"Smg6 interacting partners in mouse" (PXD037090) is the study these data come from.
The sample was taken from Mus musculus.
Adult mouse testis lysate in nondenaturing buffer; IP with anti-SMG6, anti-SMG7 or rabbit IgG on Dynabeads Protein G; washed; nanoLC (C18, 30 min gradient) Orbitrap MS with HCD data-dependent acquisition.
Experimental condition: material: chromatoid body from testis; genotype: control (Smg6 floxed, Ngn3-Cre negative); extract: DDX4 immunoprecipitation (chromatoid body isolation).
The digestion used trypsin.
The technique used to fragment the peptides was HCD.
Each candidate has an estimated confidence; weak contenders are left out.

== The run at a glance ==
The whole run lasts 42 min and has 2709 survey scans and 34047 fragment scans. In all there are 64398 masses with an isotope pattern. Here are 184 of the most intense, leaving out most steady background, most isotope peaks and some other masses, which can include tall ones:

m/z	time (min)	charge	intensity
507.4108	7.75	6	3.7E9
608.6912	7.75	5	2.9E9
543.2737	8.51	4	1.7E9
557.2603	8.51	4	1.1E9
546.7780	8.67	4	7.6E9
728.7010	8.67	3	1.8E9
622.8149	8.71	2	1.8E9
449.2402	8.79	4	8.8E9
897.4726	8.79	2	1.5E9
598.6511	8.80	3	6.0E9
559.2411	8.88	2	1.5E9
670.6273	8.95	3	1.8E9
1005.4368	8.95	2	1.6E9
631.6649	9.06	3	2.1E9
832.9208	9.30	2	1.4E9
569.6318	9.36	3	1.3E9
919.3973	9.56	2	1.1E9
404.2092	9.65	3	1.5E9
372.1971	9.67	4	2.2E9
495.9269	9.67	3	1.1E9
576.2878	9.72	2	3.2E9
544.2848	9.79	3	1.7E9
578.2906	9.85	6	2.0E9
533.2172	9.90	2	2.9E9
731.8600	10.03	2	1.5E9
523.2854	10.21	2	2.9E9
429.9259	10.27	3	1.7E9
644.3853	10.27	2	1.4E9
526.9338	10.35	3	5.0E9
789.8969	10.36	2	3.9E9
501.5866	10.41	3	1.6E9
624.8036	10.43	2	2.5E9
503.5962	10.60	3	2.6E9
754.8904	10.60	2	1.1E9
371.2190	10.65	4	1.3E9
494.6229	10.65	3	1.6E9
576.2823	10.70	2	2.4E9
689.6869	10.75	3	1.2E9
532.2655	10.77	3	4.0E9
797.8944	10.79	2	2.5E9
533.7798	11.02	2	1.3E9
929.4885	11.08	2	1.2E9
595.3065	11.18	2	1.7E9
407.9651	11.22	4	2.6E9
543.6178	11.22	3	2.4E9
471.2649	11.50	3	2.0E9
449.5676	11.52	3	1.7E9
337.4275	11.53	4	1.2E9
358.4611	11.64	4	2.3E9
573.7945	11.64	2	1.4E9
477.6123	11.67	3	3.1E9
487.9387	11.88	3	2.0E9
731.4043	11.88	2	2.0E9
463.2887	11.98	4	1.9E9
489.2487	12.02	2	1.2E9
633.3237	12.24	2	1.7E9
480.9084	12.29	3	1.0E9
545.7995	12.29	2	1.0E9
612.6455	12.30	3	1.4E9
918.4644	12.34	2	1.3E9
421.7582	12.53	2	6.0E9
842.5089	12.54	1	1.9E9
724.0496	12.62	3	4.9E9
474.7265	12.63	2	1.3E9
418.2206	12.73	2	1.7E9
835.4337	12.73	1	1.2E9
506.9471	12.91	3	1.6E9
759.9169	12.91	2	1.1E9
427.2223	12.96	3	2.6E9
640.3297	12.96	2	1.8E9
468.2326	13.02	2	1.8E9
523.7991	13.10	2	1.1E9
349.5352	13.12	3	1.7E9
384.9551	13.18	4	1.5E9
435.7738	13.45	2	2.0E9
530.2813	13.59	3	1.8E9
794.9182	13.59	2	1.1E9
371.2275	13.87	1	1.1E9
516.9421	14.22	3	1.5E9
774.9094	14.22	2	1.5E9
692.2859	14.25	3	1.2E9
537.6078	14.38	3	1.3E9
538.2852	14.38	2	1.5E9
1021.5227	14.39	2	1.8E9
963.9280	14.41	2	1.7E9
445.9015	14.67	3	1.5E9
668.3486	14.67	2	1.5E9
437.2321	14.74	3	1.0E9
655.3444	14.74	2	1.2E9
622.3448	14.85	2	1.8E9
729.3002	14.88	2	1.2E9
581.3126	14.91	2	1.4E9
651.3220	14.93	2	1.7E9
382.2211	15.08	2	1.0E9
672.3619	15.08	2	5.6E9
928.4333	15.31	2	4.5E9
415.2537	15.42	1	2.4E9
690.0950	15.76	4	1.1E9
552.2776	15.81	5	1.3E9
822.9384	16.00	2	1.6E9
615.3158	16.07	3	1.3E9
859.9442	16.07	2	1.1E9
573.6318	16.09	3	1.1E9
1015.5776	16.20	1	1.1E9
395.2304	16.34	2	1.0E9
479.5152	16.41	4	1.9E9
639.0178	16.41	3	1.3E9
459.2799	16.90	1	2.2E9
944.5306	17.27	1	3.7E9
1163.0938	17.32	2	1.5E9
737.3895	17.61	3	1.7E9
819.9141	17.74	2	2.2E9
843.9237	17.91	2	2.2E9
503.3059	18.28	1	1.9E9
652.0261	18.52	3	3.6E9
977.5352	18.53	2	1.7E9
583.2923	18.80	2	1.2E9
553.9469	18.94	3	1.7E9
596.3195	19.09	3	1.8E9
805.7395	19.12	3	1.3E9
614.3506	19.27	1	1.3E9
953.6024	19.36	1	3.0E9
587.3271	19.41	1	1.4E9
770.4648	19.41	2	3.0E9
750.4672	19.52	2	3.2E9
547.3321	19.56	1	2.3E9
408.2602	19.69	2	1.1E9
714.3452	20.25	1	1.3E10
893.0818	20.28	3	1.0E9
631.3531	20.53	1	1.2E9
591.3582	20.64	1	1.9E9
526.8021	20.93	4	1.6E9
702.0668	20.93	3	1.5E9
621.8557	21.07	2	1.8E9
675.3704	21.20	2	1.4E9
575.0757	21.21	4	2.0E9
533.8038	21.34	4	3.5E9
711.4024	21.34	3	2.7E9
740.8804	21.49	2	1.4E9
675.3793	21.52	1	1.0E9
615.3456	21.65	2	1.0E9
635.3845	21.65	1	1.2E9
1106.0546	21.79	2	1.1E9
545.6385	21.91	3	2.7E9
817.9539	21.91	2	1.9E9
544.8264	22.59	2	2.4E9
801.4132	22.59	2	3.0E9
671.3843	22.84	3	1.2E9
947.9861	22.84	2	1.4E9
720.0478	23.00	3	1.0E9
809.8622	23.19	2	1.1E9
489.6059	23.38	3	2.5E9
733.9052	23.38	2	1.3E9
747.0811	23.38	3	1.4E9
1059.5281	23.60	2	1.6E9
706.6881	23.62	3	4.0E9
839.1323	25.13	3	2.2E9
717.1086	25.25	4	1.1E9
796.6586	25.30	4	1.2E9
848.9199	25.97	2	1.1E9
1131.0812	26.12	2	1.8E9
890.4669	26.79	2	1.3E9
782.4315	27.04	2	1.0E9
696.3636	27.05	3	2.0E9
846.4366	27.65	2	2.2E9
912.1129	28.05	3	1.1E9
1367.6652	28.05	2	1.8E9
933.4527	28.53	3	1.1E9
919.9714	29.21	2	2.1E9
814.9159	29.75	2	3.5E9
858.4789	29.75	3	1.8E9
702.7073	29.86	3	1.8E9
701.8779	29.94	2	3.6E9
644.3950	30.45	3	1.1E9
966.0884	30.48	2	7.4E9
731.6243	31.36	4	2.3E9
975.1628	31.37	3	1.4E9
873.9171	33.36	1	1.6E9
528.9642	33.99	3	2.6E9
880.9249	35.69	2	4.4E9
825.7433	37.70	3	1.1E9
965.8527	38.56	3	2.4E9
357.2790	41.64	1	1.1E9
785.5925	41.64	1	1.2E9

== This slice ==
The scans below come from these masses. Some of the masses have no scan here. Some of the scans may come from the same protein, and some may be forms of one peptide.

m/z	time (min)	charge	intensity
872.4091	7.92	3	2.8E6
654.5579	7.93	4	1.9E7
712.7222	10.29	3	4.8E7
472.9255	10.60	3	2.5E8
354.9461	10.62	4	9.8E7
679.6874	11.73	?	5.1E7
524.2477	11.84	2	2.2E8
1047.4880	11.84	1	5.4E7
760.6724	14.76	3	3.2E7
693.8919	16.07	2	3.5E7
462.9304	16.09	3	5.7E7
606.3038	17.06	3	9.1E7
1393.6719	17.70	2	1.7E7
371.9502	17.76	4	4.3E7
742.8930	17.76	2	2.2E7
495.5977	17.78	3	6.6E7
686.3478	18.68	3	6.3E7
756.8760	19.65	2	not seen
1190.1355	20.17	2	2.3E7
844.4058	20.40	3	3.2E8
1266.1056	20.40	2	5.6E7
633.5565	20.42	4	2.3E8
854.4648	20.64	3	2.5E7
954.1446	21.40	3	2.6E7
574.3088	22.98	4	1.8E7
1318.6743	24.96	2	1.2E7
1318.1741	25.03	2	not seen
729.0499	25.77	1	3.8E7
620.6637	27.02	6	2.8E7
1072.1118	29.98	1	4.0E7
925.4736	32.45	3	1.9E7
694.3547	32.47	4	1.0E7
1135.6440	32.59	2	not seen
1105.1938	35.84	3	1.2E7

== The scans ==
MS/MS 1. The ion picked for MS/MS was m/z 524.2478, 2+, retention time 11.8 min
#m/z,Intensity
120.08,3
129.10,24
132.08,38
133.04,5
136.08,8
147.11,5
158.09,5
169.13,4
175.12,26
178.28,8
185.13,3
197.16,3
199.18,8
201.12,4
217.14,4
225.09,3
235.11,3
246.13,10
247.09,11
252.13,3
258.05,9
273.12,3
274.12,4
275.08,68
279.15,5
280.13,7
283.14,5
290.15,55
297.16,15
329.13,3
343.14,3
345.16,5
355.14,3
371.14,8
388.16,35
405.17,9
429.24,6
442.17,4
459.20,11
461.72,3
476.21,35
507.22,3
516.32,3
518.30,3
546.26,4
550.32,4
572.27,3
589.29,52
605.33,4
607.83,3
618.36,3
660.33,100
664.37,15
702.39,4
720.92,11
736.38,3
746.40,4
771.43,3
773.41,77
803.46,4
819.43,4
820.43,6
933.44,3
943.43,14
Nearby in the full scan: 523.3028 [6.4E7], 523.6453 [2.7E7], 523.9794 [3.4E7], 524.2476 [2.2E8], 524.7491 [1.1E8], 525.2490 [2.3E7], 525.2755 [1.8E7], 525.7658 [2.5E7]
Peak annotations: {"imm C(cam)": 133.04, "y1-NH3": 158.09, "y1": 175.12, "internal LA": 185.13, "internal C[+57.0215]L-CO": 246.13, "a2": 247.09, "b2-NH3": 258.05, "y2-NH3": 273.12, "internal C[+57.0215]L": 274.12, "b2": 275.08, "y2": 290.15, "internal C[+57.0215]LA": 345.16, "b3-NH3": 371.14, "b3": 388.16, "y3": 405.17, "b4-NH3": 442.17, "b4": 459.20, "y4": 476.21, "y5-NH3": 572.27, "y5": 589.29, "y6": 660.33, "y7": 773.41, "y8": 933.44}
Proposed peptide: NC[+57.0215]LALADDR [high]
Source protein: Core histone macro-H2A.1 (Macroh2a1, Q9QZQ8)

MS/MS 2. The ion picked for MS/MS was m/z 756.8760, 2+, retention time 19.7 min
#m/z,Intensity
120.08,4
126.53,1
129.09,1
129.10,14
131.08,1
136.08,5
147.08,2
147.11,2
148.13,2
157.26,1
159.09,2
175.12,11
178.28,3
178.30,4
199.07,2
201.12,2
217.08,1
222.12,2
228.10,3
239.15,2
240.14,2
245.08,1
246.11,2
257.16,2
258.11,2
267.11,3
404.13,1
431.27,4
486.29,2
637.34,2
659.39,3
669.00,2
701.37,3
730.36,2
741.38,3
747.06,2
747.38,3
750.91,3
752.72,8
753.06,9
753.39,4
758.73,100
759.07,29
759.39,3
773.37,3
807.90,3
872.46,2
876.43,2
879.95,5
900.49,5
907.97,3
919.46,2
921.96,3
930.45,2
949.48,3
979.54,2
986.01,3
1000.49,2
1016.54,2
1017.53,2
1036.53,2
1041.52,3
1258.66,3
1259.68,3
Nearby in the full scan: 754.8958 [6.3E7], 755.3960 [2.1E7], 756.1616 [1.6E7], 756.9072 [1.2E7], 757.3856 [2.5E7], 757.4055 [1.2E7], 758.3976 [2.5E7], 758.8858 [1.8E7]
Peak annotations: -
Proposed peptide: unassigned

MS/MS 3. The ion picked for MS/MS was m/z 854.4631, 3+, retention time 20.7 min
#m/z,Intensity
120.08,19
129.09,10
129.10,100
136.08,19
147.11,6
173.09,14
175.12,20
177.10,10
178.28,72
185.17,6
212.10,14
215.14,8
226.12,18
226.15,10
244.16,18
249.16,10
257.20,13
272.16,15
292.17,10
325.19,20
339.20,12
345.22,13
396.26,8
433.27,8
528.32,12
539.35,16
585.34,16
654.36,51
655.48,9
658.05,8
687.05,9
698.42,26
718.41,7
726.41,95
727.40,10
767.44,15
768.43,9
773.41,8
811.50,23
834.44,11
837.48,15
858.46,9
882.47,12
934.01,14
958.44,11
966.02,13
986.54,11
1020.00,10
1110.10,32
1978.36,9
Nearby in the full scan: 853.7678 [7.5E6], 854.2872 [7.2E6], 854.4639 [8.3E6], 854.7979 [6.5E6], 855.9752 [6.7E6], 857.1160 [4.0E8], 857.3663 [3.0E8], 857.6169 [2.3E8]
Peak annotations: -
Proposed peptide: no confident match

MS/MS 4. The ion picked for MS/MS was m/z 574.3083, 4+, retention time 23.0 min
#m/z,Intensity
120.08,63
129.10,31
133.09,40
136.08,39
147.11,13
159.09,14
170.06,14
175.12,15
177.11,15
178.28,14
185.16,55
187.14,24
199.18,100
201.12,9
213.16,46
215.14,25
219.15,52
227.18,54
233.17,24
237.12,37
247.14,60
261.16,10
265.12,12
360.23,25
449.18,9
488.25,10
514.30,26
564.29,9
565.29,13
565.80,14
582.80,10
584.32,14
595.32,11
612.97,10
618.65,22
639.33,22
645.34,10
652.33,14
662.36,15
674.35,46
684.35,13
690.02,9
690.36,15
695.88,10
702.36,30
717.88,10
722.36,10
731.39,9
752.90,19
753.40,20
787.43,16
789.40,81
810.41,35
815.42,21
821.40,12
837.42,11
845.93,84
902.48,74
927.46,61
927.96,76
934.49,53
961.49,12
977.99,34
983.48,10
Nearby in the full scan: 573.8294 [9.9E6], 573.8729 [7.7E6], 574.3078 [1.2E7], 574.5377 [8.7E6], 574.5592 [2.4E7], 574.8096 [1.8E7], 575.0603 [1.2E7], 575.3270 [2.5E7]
Peak annotations: {"imm Y": 136.08, "y1": 175.12, "a2": 199.18, "b2": 227.18, "y14+++": 564.29, "y9++": 582.80, "y4": 595.32, "y15+++": 618.65, "y10++": 639.33, "y16+++": 652.33, "y17+++": 690.02, "y17+++ M+1": 690.36, "y11++": 695.88, "y12++": 752.90, "y12++ M+1": 753.40, "y13++": 810.41, "y14-NH3++": 837.42, "y14++": 845.93, "y15++": 927.46, "y15++ M+1": 927.96, "y16++": 977.99}
Proposed peptide: LLLTYADNILRNPSDEKYR [high]
Source protein: Peptide-N(4)-(N-acetyl-beta-glucosaminyl)asparagine amidase (Ngly1, Q9JI78)

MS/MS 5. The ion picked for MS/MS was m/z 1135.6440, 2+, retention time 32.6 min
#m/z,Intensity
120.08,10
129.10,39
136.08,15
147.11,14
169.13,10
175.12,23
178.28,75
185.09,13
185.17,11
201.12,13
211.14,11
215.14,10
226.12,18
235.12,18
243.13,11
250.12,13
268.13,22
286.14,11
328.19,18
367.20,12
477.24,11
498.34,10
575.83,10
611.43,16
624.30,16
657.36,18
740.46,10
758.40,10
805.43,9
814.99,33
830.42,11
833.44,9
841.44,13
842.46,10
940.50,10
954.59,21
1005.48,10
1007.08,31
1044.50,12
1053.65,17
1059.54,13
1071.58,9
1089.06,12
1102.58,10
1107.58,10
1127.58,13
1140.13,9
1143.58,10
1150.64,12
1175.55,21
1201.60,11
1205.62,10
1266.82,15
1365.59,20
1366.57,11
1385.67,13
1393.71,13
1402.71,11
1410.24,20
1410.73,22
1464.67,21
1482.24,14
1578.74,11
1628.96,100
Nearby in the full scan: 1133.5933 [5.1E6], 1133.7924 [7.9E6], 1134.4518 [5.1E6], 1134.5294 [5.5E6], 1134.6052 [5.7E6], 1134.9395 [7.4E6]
Peak annotations: {"y1": 175.12, "internal PST-H2O": 268.13, "internal PST": 286.14, "internal PHEL": 477.24, "y4": 498.34, "y5": 611.43, "b7-H2O": 624.30, "y6": 740.46, "y14++": 814.99, "b16++": 830.42, "y8": 954.59, "y18++": 1007.08, "y9": 1053.65, "y14": 1628.96}
Proposed peptide: DAAPSTVPHELVVTIELPLLR [fairly high]
Source protein: Protein kintoun (Dnaaf2, Q8BPI1)

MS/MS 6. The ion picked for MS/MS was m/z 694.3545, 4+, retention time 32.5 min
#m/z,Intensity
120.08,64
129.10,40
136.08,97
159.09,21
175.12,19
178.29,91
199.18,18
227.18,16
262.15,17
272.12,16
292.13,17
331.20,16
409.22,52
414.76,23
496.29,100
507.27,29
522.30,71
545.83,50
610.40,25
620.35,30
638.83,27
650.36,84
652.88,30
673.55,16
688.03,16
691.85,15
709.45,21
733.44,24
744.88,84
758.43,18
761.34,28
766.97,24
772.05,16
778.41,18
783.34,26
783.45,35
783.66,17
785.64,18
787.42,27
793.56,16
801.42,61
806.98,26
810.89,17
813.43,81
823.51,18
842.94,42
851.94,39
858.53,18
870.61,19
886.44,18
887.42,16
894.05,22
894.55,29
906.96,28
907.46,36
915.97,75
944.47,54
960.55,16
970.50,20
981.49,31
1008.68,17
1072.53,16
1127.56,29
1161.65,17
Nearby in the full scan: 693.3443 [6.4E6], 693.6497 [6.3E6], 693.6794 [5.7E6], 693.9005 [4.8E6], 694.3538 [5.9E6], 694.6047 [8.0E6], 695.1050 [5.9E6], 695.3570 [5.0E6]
Peak annotations: {"imm F": 120.08, "imm Y": 136.08, "y1": 175.12, "internal LL-CO": 199.18, "internal LL": 227.18, "y2": 262.15, "internal YQ": 292.13, "y3": 409.22, "y4": 522.30, "b11++": 638.83, "y5": 650.36, "b13++": 744.88, "b7": 778.41, "b14++": 801.42, "y6": 813.43, "b15-H2O++": 842.94, "b15++": 851.94, "b16-H2O++": 906.96, "b8": 907.46, "b16++": 915.97, "y7": 944.47, "b17++": 981.49, "y8": 1072.53}
Proposed peptide: GLEHLLDENRVPDLTQMYQLFSR [high]
Source protein: Cullin-4A (Cul4a, Q3TCH7)

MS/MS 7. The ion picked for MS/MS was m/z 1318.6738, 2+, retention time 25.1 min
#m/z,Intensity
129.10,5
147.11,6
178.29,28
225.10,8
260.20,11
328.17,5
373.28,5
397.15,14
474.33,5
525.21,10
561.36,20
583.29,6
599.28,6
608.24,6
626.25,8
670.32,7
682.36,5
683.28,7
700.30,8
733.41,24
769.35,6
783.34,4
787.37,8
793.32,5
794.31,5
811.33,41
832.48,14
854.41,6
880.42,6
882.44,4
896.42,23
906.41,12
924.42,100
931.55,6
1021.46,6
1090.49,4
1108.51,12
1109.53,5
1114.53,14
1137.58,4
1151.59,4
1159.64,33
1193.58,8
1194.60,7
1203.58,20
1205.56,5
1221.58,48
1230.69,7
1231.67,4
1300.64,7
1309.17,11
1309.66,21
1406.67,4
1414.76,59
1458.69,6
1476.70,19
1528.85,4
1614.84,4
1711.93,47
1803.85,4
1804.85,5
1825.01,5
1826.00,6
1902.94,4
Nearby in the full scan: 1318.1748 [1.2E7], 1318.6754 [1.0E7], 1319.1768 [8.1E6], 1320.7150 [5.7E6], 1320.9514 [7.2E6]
Peak annotations: {"y1-H2O": 129.10, "y1": 147.11, "b2": 225.10, "y2": 260.20, "internal PMV": 328.17, "y3": 373.28, "b4": 397.15, "y4": 474.33, "b5": 525.21, "y5": 561.36, "internal PSAPMV": 583.29, "internal PMVVGD": 599.28, "b6-H2O": 608.24, "b6": 626.25, "b7": 683.28, "y7": 733.41, "a8": 783.34, "b8-H2O": 793.32, "b8-NH3": 794.31, "b8": 811.33, "y8": 832.48, "a9": 896.42, "b9-H2O": 906.41, "b9": 924.42, "y9": 931.55, "b10": 1021.46, "b11-H2O": 1090.49, "b11": 1108.51, "y11": 1159.64, "a12": 1193.58, "b12-H2O": 1203.58, "b12": 1221.58, "y12": 1230.69, "b13-H2O": 1300.64, "precursor-H2O++": 1309.17, "precursor-NH3++": 1309.66, "y14": 1414.76, "b15-H2O": 1458.69, "b15": 1476.70, "y17": 1711.93, "b18": 1803.85, "b18 M+1": 1804.85, "y18": 1825.01, "y18 M+1": 1826.00, "b19": 1902.94}
Proposed peptide: HSGN[+0.9840]QTGQLPSLPSAPMVVGDSTILK as its M+1 isotope [fairly high]
Source protein: Peptide-N(4)-(N-acetyl-beta-glucosaminyl)asparagine amidase (Ngly1, Q9JI78)

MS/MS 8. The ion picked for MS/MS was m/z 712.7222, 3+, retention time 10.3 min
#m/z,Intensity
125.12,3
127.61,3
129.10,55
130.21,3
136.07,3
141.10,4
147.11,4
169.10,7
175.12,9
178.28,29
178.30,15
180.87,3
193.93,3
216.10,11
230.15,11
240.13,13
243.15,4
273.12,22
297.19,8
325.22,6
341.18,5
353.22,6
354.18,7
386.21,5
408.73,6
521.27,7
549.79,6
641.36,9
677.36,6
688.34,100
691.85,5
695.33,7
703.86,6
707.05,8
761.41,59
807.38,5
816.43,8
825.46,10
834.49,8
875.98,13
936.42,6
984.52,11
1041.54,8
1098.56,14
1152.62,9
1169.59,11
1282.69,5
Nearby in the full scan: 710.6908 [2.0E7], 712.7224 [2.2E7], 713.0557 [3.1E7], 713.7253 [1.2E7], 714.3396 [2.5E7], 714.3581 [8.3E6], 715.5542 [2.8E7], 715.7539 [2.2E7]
Peak annotations: {"internal PA-CO": 141.10, "internal PA": 169.10, "y1": 175.12, "b2": 216.10, "internal TK": 230.15, "internal PAA": 240.13, "b3": 273.12, "internal KPA": 297.19, "internal PAAL": 353.22, "b4": 386.21, "y9++": 408.73, "y12++": 521.27, "y13++": 549.79, "y16++": 677.36, "y8": 688.34, "precursor-NH3+++": 707.05, "y18++": 761.41, "y9": 816.43, "y19++": 825.46, "y20++": 875.98, "y11": 984.52, "y12": 1041.54, "y13": 1098.56, "b13": 1152.62, "y14": 1169.59, "y15": 1282.69}
Proposed peptide: TNGLTKPAALAGGPAKPGGTGGSR [high]
Source protein: Cullin-4A (Cul4a, Q3TCH7)

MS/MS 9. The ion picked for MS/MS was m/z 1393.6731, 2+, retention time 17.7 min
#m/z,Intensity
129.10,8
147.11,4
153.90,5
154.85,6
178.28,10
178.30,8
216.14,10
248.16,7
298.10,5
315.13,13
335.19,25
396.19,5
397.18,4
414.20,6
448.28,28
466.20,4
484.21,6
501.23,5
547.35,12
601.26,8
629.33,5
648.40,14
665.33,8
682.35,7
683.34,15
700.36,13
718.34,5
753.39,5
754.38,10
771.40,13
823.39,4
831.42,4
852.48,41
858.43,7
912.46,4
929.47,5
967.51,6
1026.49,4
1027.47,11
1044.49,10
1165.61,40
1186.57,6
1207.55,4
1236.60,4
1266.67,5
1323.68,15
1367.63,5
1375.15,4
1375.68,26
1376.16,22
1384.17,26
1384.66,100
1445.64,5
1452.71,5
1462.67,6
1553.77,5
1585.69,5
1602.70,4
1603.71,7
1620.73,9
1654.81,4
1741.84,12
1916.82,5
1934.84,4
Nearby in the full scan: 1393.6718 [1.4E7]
Peak annotations: {"y1-H2O": 129.10, "y1": 147.11, "internal SK": 216.14, "y2": 248.16, "b3-NH3": 298.10, "b3": 315.13, "y3": 335.19, "b4-H2O": 396.19, "b4-NH3": 397.18, "b4": 414.20, "y4": 448.28, "b5-NH3": 484.21, "b5": 501.23, "y5": 547.35, "b6": 629.33, "y6": 648.40, "b7-H2O": 682.35, "b7-NH3": 683.34, "b7": 700.36, "y14-NH3++": 718.34, "b8-H2O": 753.39, "b8-NH3": 754.38, "b8": 771.40, "y8": 852.48, "b9": 858.43, "b10-NH3": 912.46, "b10": 929.47, "y9": 967.51, "b11-H2O": 1026.49, "b11-NH3": 1027.47, "b11": 1044.49, "y11": 1165.61, "y24++": 1186.57, "y12": 1266.67, "y13": 1323.68, "precursor-H2O++": 1384.17, "precursor-NH3++": 1384.66, "b15-NH3": 1445.64, "y14": 1452.71, "b15": 1462.67, "y15": 1553.77, "b17-H2O": 1602.70, "b17-NH3": 1603.71, "b17": 1620.73, "y16": 1654.81, "y17": 1741.84, "b20-NH3": 1916.82}
Proposed peptide: QGEVSKAASADSTTEGTPTDGFTVLSTK as its M+1 isotope [high]
Source protein: Core histone macro-H2A.1 (Macroh2a1, Q9QZQ8)

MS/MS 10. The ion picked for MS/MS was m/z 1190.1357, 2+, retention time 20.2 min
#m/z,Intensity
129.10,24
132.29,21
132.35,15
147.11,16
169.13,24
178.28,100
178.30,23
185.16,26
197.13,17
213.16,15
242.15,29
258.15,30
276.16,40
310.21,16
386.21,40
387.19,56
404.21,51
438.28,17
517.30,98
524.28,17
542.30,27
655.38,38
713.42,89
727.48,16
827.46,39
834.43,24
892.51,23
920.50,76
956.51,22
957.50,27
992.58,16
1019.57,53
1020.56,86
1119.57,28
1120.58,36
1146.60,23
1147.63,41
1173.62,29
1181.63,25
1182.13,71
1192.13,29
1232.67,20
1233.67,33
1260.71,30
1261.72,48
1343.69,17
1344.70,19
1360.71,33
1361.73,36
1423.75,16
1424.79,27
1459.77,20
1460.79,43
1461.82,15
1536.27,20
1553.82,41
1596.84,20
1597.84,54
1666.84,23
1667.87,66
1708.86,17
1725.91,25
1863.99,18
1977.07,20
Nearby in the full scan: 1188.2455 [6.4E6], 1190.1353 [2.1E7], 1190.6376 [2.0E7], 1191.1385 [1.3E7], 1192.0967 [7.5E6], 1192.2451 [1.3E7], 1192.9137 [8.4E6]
Peak annotations: {"y1-H2O": 129.10, "y1": 147.11, "internal PV-CO": 169.13, "a2": 185.16, "internal PV": 197.13, "b2": 213.16, "internal LQ": 242.15, "y2-H2O": 258.15, "y2": 276.16, "internal PVL": 310.21, "y3-H2O": 386.21, "y3-NH3": 387.19, "y3": 404.21, "internal PVLQ": 438.28, "y4": 517.30, "b5-H2O": 524.28, "b5": 542.30, "b6": 655.38, "y6": 713.42, "y7": 827.46, "b8": 920.50, "y8": 956.51, "y8 M+1": 957.50, "b9": 1019.57, "y9": 1119.57, "y9 M+1": 1120.58, "b10": 1147.63, "precursor-NH3++": 1181.63, "b11": 1260.71, "y11-NH3": 1343.69, "y11-NH3 M+1": 1344.70, "y11": 1360.71, "y11 M+1": 1361.73, "y12": 1459.77, "y13": 1596.84, "b14": 1666.84}
Proposed peptide: VLQSNIQHVQLYENPVLQEK [high]
Source protein: Peptide-N(4)-(N-acetyl-beta-glucosaminyl)asparagine amidase (Ngly1, Q9JI78)

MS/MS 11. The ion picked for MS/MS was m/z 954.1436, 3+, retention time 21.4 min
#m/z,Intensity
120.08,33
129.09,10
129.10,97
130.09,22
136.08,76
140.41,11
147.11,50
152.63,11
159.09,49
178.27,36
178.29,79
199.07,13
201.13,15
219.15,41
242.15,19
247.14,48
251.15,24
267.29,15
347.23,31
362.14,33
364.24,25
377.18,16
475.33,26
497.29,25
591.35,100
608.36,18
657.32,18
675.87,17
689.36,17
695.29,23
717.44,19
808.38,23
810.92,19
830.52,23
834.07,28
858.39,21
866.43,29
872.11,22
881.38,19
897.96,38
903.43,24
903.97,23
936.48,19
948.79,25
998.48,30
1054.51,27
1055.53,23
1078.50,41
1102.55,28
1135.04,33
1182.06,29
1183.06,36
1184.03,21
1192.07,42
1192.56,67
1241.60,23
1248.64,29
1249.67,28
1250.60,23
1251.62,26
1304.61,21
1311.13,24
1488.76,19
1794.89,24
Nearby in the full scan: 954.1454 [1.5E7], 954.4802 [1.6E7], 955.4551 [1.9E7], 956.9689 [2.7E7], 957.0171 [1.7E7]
Peak annotations: {"imm F": 120.08, "y1-H2O": 129.10, "y1-NH3": 130.09, "y1": 147.11, "imm W": 159.09, "a2": 219.15, "b2": 247.14, "y3": 347.23, "b6-H2O++": 377.18, "y4": 475.33, "b4": 497.29, "b5": 657.32, "y6": 717.44, "y21+++": 834.07, "b7": 858.39, "b9": 1054.51, "y20++": 1182.06, "b20-H2O++": 1184.03, "y21-H2O++": 1241.60, "y10": 1248.64, "y21++": 1250.60}
Proposed peptide: FVIHC[+57.0215]NSPVWGADKC[+57.0215]EELLEKTVK as its M+1 isotope [fairly high]
Source protein: Core histone macro-H2A.1 (Macroh2a1, Q9QZQ8)

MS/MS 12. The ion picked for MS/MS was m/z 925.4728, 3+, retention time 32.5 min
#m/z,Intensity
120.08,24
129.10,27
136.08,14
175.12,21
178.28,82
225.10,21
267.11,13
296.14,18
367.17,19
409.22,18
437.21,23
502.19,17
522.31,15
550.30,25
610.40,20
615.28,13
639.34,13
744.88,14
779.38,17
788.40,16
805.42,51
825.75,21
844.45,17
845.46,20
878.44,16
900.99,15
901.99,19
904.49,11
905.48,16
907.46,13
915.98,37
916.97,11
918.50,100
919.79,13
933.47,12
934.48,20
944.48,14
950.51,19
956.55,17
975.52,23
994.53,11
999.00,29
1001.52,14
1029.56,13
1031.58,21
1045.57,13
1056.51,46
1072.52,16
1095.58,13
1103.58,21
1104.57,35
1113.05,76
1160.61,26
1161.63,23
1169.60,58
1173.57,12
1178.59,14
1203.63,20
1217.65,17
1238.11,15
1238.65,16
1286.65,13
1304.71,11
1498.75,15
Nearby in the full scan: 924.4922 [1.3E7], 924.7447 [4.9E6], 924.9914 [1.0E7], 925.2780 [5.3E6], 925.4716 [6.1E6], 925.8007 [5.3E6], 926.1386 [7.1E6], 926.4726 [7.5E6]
The same neutral mass as scan 6, in a different charge state and at about the same time. Shared peaks include that scan's b8, b13++, b16++, y1, y3, y4, y7 and y8.
Peak annotations: {"imm F": 120.08, "imm Y": 136.08, "y1": 175.12, "y3": 409.22, "b4": 437.21, "y4": 522.31, "b5": 550.30, "b13++": 744.88, "y20+++": 825.75, "b8": 907.46, "b16++": 915.98, "precursor-NH3+++": 919.79, "y15++": 934.48, "y7": 944.48, "y16++": 999.00, "y17++": 1056.51, "y8": 1072.52, "y18++": 1113.05, "y19-H2O++": 1160.61, "y19++": 1169.60, "y9": 1173.57, "y20++": 1238.11, "y10": 1286.65, "y12": 1498.75}
Proposed peptide: GLEHLLDENRVPDLTQMYQLFSR [high]
Source protein: Cullin-4A (Cul4a, Q3TCH7)

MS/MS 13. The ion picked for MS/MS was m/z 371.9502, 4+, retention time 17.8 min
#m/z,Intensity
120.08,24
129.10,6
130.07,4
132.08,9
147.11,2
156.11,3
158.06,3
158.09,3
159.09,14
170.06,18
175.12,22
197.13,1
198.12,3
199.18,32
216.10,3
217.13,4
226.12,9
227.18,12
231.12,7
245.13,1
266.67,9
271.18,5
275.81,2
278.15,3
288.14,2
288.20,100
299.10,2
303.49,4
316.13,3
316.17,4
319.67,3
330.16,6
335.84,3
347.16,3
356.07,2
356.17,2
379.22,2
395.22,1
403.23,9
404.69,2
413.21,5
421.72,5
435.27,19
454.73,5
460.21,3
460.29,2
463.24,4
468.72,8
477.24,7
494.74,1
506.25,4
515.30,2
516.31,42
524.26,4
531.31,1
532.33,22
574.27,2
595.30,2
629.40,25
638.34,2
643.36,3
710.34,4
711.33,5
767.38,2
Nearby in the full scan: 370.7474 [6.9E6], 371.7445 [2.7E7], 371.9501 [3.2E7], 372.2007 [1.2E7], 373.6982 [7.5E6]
Peak annotations: {"imm F": 120.08, "y1-NH3": 158.09, "imm W": 159.09, "y1": 175.12, "internal PQ-CO": 198.12, "internal PF-CO": 217.13, "internal PQ": 226.12, "internal PF": 245.13, "y4++": 266.67, "y2-NH3": 271.18, "b6+++": 275.81, "y2": 288.20, "b2": 316.13, "b5-NH3++": 356.17, "y6++": 379.22, "b6-NH3++": 404.69, "b6++": 413.21, "y3": 435.27, "b7-NH3++": 468.72, "b7++": 477.24, "y4-NH3": 515.30, "y4": 532.33, "b4-NH3": 574.27, "y5-NH3": 643.36, "b5-H2O": 710.34, "b5-NH3": 711.33}
Proposed peptide: WEFKHPQPFLR [high]
Source protein: Bifunctional glutamate/proline--tRNA ligase (Eprs1, Q8CGC7)

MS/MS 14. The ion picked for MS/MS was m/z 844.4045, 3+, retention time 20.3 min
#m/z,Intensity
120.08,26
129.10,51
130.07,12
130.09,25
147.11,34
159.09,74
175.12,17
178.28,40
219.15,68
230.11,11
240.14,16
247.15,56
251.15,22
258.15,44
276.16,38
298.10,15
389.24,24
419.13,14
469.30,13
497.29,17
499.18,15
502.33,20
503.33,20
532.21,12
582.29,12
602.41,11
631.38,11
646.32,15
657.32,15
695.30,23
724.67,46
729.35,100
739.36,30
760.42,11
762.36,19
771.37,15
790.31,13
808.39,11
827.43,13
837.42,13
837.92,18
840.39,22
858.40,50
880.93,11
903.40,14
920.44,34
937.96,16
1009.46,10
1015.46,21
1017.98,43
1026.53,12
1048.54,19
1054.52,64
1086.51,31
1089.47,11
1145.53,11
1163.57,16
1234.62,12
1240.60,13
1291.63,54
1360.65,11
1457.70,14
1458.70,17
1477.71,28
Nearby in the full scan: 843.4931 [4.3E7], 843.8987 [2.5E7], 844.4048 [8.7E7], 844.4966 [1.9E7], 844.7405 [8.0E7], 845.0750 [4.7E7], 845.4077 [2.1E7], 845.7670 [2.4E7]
Peak annotations: {"imm F": 120.08, "y1-H2O": 129.10, "y1-NH3": 130.09, "y1": 147.11, "imm W": 159.09, "a2": 219.15, "b2": 247.15, "internal IH": 251.15, "y2-H2O": 258.15, "y2": 276.16, "internal HC[+57.0215]": 298.10, "y3": 389.24, "internal C[+57.0215]EE": 419.13, "a4": 469.30, "b4": 497.29, "internal HC[+57.0215]NS": 499.18, "y4": 502.33, "internal C[+57.0215]EEL": 532.21, "y9++": 582.29, "y5": 631.38, "y11++": 646.32, "b5": 657.32, "y18+++": 724.67, "y12++": 739.36, "y6": 760.42, "y19+++": 762.36, "b6": 771.37, "y14++": 837.42, "y14++ M+1": 837.92, "b7-H2O": 840.39, "b7": 858.40, "y15++": 880.93, "y7": 920.44, "y16++": 937.96, "y17-NH3++": 1009.46, "b17++": 1015.46, "y17++": 1017.98, "a9": 1026.53, "y8": 1048.54, "b9": 1054.52, "y18++": 1086.51, "y9": 1163.57, "y10": 1234.62, "b10": 1240.60, "y11": 1291.63, "y12": 1477.71}
Proposed peptide: FVIHC[+57.0215]NSPVWGADKC[+57.0215]EELLEK [high]
Source protein: Core histone macro-H2A.1 (Macroh2a1, Q9QZQ8)

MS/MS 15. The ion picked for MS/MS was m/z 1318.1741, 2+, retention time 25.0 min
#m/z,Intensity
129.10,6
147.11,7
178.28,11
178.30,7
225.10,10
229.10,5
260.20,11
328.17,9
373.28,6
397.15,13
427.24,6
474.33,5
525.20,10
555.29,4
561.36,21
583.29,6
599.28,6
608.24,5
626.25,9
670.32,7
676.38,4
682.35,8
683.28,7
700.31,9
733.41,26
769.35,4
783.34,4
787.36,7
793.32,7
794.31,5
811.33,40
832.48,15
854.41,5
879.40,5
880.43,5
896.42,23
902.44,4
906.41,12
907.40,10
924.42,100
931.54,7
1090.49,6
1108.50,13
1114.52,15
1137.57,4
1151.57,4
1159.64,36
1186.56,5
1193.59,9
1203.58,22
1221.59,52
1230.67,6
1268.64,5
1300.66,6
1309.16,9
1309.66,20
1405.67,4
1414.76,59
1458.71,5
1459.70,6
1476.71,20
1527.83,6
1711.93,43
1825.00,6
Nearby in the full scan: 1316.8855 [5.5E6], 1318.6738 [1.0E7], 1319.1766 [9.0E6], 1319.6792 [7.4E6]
Peak annotations: {"y1-H2O": 129.10, "y1": 147.11, "b2": 225.10, "internal PM": 229.10, "y2": 260.20, "internal PMV": 328.17, "y3": 373.28, "b4": 397.15, "internal PMVV": 427.24, "y4": 474.33, "b5": 525.20, "y5": 561.36, "internal PSAPMV": 583.29, "internal PMVVGD": 599.28, "b6-H2O": 608.24, "b6": 626.25, "y6": 676.38, "b7": 683.28, "y7": 733.41, "a8": 783.34, "b8-H2O": 793.32, "b8-NH3": 794.31, "b8": 811.33, "y8": 832.48, "a9": 896.42, "b18++": 902.44, "b9-H2O": 906.41, "b9": 924.42, "y9": 931.54, "b11-H2O": 1090.49, "b11": 1108.50, "y11": 1159.64, "a12": 1193.59, "b12-H2O": 1203.58, "b12": 1221.59, "y12": 1230.67, "precursor-H2O++": 1309.16, "precursor-NH3++": 1309.66, "b14": 1405.67, "y14": 1414.76, "b15": 1476.71, "y15": 1527.83, "y17": 1711.93, "y18": 1825.00}
Proposed peptide: HSGN[+0.9840]QTGQLPSLPSAPMVVGDSTILK [fairly high]
Source protein: Peptide-N(4)-(N-acetyl-beta-glucosaminyl)asparagine amidase (Ngly1, Q9JI78)

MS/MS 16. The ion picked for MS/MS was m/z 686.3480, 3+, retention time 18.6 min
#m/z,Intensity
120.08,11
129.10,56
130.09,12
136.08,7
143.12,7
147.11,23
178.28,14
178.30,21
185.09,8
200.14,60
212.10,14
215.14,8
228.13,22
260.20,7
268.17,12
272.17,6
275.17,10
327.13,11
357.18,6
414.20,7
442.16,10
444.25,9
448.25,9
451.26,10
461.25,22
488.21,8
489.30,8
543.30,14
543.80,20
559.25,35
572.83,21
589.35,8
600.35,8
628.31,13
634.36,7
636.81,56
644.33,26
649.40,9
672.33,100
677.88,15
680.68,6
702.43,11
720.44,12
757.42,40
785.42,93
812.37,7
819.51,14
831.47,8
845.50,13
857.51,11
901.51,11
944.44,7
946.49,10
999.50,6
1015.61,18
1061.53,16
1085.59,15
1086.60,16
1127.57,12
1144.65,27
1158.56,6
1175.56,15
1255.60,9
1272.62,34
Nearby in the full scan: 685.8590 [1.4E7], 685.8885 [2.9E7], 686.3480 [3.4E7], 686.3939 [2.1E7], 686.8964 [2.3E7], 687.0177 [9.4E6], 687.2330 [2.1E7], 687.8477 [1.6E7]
Peak annotations: {"y1-H2O": 129.10, "y1-NH3": 130.09, "y1": 147.11, "y2-H2O": 200.14, "internal PN": 212.10, "y3": 275.17, "internal PND": 327.13, "internal PNDD": 442.16, "y4": 461.25, "b4": 488.21, "b5": 559.25, "y5": 589.35, "y11-NH3++": 628.31, "y11++": 636.81, "a6": 644.33, "b6": 672.33, "precursor-NH3+++": 680.68, "y6": 702.43, "a7": 757.42, "b7": 785.42, "y7": 831.47, "y9": 1061.53, "y10": 1175.56, "y11-NH3": 1255.60, "y11": 1272.62}
Proposed peptide: SRDEALLPNDDELKWGAK [high]
Source protein: Peptide-N(4)-(N-acetyl-beta-glucosaminyl)asparagine amidase (Ngly1, Q9JI78)

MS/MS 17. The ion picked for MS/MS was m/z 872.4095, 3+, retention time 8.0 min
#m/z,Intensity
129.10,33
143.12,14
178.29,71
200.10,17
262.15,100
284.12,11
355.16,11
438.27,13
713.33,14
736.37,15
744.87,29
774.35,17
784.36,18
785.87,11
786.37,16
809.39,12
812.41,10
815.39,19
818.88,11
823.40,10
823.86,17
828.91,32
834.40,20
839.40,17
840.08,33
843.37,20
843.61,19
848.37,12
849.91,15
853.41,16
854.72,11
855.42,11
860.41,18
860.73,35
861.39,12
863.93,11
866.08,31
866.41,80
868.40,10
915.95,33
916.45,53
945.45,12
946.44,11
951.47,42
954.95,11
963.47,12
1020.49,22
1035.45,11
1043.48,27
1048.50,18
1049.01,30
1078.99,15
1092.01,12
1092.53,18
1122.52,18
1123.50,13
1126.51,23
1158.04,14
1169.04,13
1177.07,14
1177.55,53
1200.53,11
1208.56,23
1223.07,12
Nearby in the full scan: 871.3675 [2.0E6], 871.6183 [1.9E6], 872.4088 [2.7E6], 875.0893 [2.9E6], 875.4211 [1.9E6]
Peak annotations: {"y1-H2O": 129.10, "b2": 200.10, "b3-NH3": 284.12, "b4-NH3": 355.16, "y15++": 785.87, "y15++ M+1": 786.37, "y8-H2O": 812.41, "y16++": 849.91, "precursor-H2O+++": 866.41, "y9": 945.45, "y18-NH3++": 954.95, "y18++": 963.47, "y19++": 1043.48, "y20++": 1078.99, "y21++": 1122.52, "y22++": 1158.04, "y23++": 1208.56}
Proposed peptide: QATASAC[+57.0215]QVQTGSDHKDTASHSSLK [fairly high]
Source protein: ARF GTPase-activating protein GIT2 (Git2, Q9JLQ2)

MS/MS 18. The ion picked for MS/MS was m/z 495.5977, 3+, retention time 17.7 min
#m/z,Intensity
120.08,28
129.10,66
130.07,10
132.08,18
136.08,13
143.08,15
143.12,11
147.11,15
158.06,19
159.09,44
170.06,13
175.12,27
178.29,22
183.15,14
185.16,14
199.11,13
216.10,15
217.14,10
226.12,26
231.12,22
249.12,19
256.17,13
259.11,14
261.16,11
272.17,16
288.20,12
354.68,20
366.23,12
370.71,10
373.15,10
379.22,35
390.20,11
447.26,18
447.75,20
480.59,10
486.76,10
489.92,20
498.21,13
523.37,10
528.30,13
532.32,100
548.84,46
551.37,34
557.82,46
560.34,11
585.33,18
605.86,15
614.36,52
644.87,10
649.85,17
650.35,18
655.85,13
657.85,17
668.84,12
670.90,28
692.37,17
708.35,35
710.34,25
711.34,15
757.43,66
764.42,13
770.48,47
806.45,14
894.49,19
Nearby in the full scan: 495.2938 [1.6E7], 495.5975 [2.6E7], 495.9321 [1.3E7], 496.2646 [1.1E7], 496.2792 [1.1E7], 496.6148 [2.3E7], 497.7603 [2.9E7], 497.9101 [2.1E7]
The same neutral mass as scan 13, in a different charge state and at about the same time. Recurring here: scan 13's y1, y2, y4 and y6++.
Peak annotations: {"imm F": 120.08, "imm W": 159.09, "y1": 175.12, "y2": 288.20, "y6-NH3++": 370.71, "y6++": 379.22, "y7++": 447.75, "precursor-NH3+++": 489.92, "y4": 532.32, "y9++": 585.33, "y10++": 649.85, "y10++ M+1": 650.35, "b5-H2O": 710.34, "y6": 757.43, "y7": 894.49}
Proposed peptide: WEFKHPQPFLR [high]
Source protein: Bifunctional glutamate/proline--tRNA ligase (Eprs1, Q8CGC7)

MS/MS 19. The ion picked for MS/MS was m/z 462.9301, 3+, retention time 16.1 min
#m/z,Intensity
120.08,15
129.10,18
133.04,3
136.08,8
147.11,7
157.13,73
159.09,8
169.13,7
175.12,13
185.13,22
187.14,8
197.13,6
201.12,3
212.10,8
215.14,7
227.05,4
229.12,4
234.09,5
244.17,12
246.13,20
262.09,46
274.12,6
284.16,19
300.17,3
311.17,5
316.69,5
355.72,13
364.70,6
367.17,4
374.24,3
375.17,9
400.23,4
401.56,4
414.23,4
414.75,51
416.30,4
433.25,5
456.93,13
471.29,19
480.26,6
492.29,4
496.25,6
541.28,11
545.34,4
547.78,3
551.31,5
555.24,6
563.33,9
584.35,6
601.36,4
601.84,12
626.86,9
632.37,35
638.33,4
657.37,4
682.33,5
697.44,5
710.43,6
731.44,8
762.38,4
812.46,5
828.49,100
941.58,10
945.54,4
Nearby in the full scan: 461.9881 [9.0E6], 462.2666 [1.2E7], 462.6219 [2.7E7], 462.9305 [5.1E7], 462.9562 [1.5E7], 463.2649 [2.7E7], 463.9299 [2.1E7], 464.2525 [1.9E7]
Peak annotations: {"imm C(cam)": 133.04, "a2": 157.13, "internal PV-CO": 169.13, "y1": 175.12, "b2": 185.13, "internal LT-CO": 187.14, "internal PV": 197.13, "internal LT": 215.14, "internal TC[+57.0215]-CO": 234.09, "internal C[+57.0215]I-CO": 246.13, "internal TC[+57.0215]": 262.09, "internal C[+57.0215]I": 274.12, "internal PVS": 284.16, "y5++": 316.69, "internal LTC[+57.0215]": 375.17, "y10+++": 401.56, "y7++": 414.75, "y3": 416.30, "precursor-H2O+++": 456.93, "y8++": 471.29, "b5-H2O": 541.28, "y4": 545.34, "y9++": 551.31, "y10++": 601.84, "y5": 632.37, "b6-H2O": 638.33, "y6": 731.44, "y7": 828.49, "y8": 941.58}
Proposed peptide: ALTC[+57.0215]IPVSELKR [high]
Source protein: Peptide-N(4)-(N-acetyl-beta-glucosaminyl)asparagine amidase (Ngly1, Q9JI78)

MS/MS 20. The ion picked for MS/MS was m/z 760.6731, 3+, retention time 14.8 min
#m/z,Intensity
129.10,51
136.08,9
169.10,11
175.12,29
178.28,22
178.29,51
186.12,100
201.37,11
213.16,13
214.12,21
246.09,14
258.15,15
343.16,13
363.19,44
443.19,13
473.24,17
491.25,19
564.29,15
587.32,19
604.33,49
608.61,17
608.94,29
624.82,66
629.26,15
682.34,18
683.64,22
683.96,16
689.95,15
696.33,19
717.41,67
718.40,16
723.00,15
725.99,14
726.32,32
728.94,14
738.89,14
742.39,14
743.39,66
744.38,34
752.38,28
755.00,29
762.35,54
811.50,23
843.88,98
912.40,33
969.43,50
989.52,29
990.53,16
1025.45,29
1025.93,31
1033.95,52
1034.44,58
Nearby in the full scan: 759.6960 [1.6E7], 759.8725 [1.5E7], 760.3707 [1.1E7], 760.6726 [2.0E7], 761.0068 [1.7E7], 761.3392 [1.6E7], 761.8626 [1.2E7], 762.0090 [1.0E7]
Peak annotations: {"imm Y": 136.08, "y1": 175.12, "a2": 186.12, "b2": 214.12, "b3": 343.16, "y10++": 624.82, "y11++": 682.34, "precursor-NH3+++": 755.00, "y12++": 762.35, "y13++": 843.88, "y14++": 912.40, "y15++": 969.43, "y16-NH3++": 1025.45, "y16++": 1033.95}
Proposed peptide: NVENHYC[+57.0215]DAC[+57.0215]QLSNRFPR [fairly high]
Source protein: Peptide-N(4)-(N-acetyl-beta-glucosaminyl)asparagine amidase (Ngly1, Q9JI78)

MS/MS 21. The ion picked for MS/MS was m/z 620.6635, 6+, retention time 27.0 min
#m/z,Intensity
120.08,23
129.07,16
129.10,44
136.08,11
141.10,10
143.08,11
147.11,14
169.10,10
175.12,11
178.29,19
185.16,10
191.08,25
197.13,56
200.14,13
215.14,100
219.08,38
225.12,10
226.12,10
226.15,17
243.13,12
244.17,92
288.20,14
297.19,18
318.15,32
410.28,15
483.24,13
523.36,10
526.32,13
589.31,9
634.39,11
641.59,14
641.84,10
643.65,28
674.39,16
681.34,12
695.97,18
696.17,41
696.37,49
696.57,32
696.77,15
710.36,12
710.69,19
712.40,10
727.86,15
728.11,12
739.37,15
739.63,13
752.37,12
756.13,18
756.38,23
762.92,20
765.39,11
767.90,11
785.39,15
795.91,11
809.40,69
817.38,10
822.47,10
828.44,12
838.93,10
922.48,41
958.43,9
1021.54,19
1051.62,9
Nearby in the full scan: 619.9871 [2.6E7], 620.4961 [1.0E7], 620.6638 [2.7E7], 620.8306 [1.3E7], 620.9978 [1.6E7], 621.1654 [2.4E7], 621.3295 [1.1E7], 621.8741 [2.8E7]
Peak annotations: {"imm F": 120.08, "y1-H2O": 129.10, "y1": 147.11, "a2": 215.14, "b2-H2O": 225.12, "y2-H2O": 226.15, "b2": 243.13, "y2": 244.17, "internal PAK": 297.19, "internal IPAK": 410.28, "internal PAKII": 523.36, "y9++": 526.32, "b6-H2O": 634.39, "y12++": 674.39, "b13-H2O++": 785.39, "y9": 1051.62}
Proposed peptide: EIPAKIIFEDDRC[+57.0215]LAFHDISPQAPTHFLVIPK as its M+1 isotope [low]
Source protein: Adenosine 5'-monophosphoramidase HINT1 (Hint1, P70349), if the peptide is right

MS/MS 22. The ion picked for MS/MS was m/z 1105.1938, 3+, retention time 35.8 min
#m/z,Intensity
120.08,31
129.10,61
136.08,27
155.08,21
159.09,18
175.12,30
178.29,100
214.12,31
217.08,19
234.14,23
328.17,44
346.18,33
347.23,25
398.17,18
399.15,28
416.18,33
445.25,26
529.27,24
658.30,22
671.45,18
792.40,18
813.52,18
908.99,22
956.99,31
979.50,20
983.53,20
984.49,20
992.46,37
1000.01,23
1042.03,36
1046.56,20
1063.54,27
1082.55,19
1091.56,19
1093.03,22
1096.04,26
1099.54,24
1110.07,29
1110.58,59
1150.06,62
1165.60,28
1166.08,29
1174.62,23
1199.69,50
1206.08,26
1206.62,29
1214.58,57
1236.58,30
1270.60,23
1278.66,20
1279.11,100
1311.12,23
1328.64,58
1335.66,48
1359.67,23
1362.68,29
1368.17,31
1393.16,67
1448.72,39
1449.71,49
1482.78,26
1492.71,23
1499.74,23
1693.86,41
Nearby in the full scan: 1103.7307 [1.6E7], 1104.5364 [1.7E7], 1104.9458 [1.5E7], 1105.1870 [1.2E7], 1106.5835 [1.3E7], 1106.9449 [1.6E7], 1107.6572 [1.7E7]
Peak annotations: {"imm W": 159.09, "y1": 175.12, "b2": 214.12, "b4-H2O": 398.17, "b4-NH3": 399.15, "b4": 416.18, "b5": 529.27, "b6": 658.30, "y16++": 956.99, "y18++": 1042.03, "precursor-NH3+++": 1099.54, "y20++": 1150.06, "y21-NH3++": 1206.08, "y21++": 1214.58, "y22-NH3++": 1270.60, "y22++": 1279.11, "y23++": 1328.64, "y11": 1362.68, "y24++": 1393.16, "y25++": 1449.71, "y12": 1499.74}
Proposed peptide: VNSDIEVEESEAVSVVQHWLNKTEEEASR [fairly high]
Source protein: Spermatogenesis-associated protein 19, mitochondrial (Spata19, Q9DAQ9)

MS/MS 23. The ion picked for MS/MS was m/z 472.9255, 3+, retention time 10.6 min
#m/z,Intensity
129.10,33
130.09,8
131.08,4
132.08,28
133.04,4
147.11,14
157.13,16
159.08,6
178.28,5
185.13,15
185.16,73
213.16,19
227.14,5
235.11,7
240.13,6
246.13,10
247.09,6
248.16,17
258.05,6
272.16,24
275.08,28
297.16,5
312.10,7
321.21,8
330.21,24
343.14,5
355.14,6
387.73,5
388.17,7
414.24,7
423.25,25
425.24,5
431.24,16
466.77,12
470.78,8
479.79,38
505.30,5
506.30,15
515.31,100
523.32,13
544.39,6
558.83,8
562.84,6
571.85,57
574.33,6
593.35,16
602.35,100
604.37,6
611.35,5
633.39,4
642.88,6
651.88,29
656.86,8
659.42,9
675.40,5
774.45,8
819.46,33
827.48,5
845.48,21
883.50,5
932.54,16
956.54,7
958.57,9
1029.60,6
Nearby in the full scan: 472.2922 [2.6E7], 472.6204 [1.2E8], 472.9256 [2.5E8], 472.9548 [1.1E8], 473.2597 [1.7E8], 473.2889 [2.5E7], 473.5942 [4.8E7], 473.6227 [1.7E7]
Against scan 1, the neutral mass is about 369.27 Da heavier. The peaks in common include that scan's b2 and b3. Moved by the same mass: that scan's y1 to 544.39 (y4 here), y2 to 659.42 (y5 here), y3 to 774.45 (y6 here), y4 to 845.48 (y7 here), y5 to 958.57 (y8 here).
Peak annotations: {"y1-H2O": 129.10, "y1-NH3": 130.09, "imm C(cam)": 133.04, "y1": 147.11, "internal LA-CO": 157.13, "internal LA": 185.13, "a2": 247.09, "b2-NH3": 258.05, "b2": 275.08, "y5-H2O++": 321.21, "y5++": 330.21, "y6++": 387.73, "b3": 388.17, "y7-H2O++": 414.24, "y7++": 423.25, "y8-H2O++": 470.78, "y8++": 479.79, "y9-H2O++": 506.30, "y9++": 515.31, "y4": 544.39, "y10-H2O++": 562.84, "y10++": 571.85, "y5": 659.42, "y6": 774.45, "y7-H2O": 827.48, "y7": 845.48, "y8": 958.57, "y9": 1029.60}
Proposed peptide: NC[+57.0215]LALADDRKLK [high]
Source protein: Core histone macro-H2A.1 (Macroh2a1, Q9QZQ8)
Likely co-fragmented peptide: LVSALLGEKKETK, 3+, precursor 472.62. Ions: b2 213.16, y2 248.16, y4 505.30, y5 633.39, y7 819.46, y8 932.54

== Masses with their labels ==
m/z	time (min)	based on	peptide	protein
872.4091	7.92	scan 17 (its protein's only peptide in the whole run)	QATASAC[+57.0215]QVQTGSDHKDTASHSSLK	Git2 (rests on one peptide)
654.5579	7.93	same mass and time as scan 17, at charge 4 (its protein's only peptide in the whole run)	QATASAC[+57.0215]QVQTGSDHKDTASHSSLK	Git2 (rests on one peptide)
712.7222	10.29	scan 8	TNGLTKPAALAGGPAKPGGTGGSR	Cul4a
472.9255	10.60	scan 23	NC[+57.0215]LALADDRKLK	Macroh2a1
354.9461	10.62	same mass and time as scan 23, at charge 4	NC[+57.0215]LALADDRKLK	Macroh2a1
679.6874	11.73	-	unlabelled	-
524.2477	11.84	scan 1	NC[+57.0215]LALADDR	Macroh2a1
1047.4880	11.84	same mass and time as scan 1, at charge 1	NC[+57.0215]LALADDR	Macroh2a1
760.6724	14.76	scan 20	NVENHYC[+57.0215]DAC[+57.0215]QLSNRFPR	Ngly1
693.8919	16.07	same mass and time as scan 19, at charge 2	ALTC[+57.0215]IPVSELKR	Ngly1
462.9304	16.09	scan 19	ALTC[+57.0215]IPVSELKR	Ngly1
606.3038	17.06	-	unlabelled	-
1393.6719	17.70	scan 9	QGEVSKAASADSTTEGTPTDGFTVLSTK as its M+1 isotope	Macroh2a1
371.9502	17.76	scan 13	WEFKHPQPFLR	Eprs1
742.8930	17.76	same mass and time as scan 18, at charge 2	WEFKHPQPFLR	Eprs1
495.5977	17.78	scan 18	WEFKHPQPFLR	Eprs1
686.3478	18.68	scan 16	SRDEALLPNDDELKWGAK	Ngly1
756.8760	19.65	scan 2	unlabelled	-
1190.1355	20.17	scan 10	VLQSNIQHVQLYENPVLQEK	Ngly1
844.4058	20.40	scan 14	FVIHC[+57.0215]NSPVWGADKC[+57.0215]EELLEK	Macroh2a1
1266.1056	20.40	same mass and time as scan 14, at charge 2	FVIHC[+57.0215]NSPVWGADKC[+57.0215]EELLEK	Macroh2a1
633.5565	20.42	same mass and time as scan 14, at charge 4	FVIHC[+57.0215]NSPVWGADKC[+57.0215]EELLEK	Macroh2a1
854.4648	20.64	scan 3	unlabelled	-
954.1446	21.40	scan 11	FVIHC[+57.0215]NSPVWGADKC[+57.0215]EELLEKTVK as its M+1 isotope	Macroh2a1
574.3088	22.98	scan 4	LLLTYADNILRNPSDEKYR	Ngly1
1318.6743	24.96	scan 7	HSGN[+0.9840]QTGQLPSLPSAPMVVGDSTILK as its M+1 isotope	Ngly1
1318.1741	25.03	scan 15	HSGN[+0.9840]QTGQLPSLPSAPMVVGDSTILK	Ngly1
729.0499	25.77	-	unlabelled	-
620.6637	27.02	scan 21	EIPAKIIFEDDRC[+57.0215]LAFHDISPQAPTHFLVIPK as its M+1 isotope (uncertain)	Hint1, if the peptide is right
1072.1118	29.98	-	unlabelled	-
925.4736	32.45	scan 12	GLEHLLDENRVPDLTQMYQLFSR	Cul4a
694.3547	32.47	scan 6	GLEHLLDENRVPDLTQMYQLFSR	Cul4a
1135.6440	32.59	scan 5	DAAPSTVPHELVVTIELPLLR	Dnaaf2
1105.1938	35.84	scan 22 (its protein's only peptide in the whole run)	VNSDIEVEESEAVSVVQHWLNKTEEEASR	Spata19 (rests on one peptide)

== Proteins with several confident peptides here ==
- Scans 1, 9, 11, 14 and 23: 5 peptides of Core histone macro-H2A.1 (Macroh2a1, Q9QZQ8). These scans cover residues 162-189 and 269-304 of its 369 residues.
- Scans 4, 7, 10, 15, 16, 19 and 20: 6 peptides of Peptide-N(4)-(N-acetyl-beta-glucosaminyl)asparagine amidase (Ngly1, Q9JI78). These scans cover residues 34-52, 145-202 and 256-291 of its 651 residues.
- Scans 6, 8 and 12: 2 peptides of Cullin-4A (Cul4a, Q3TCH7). These scans cover residues 18-41 and 306-328 of its 759 residues.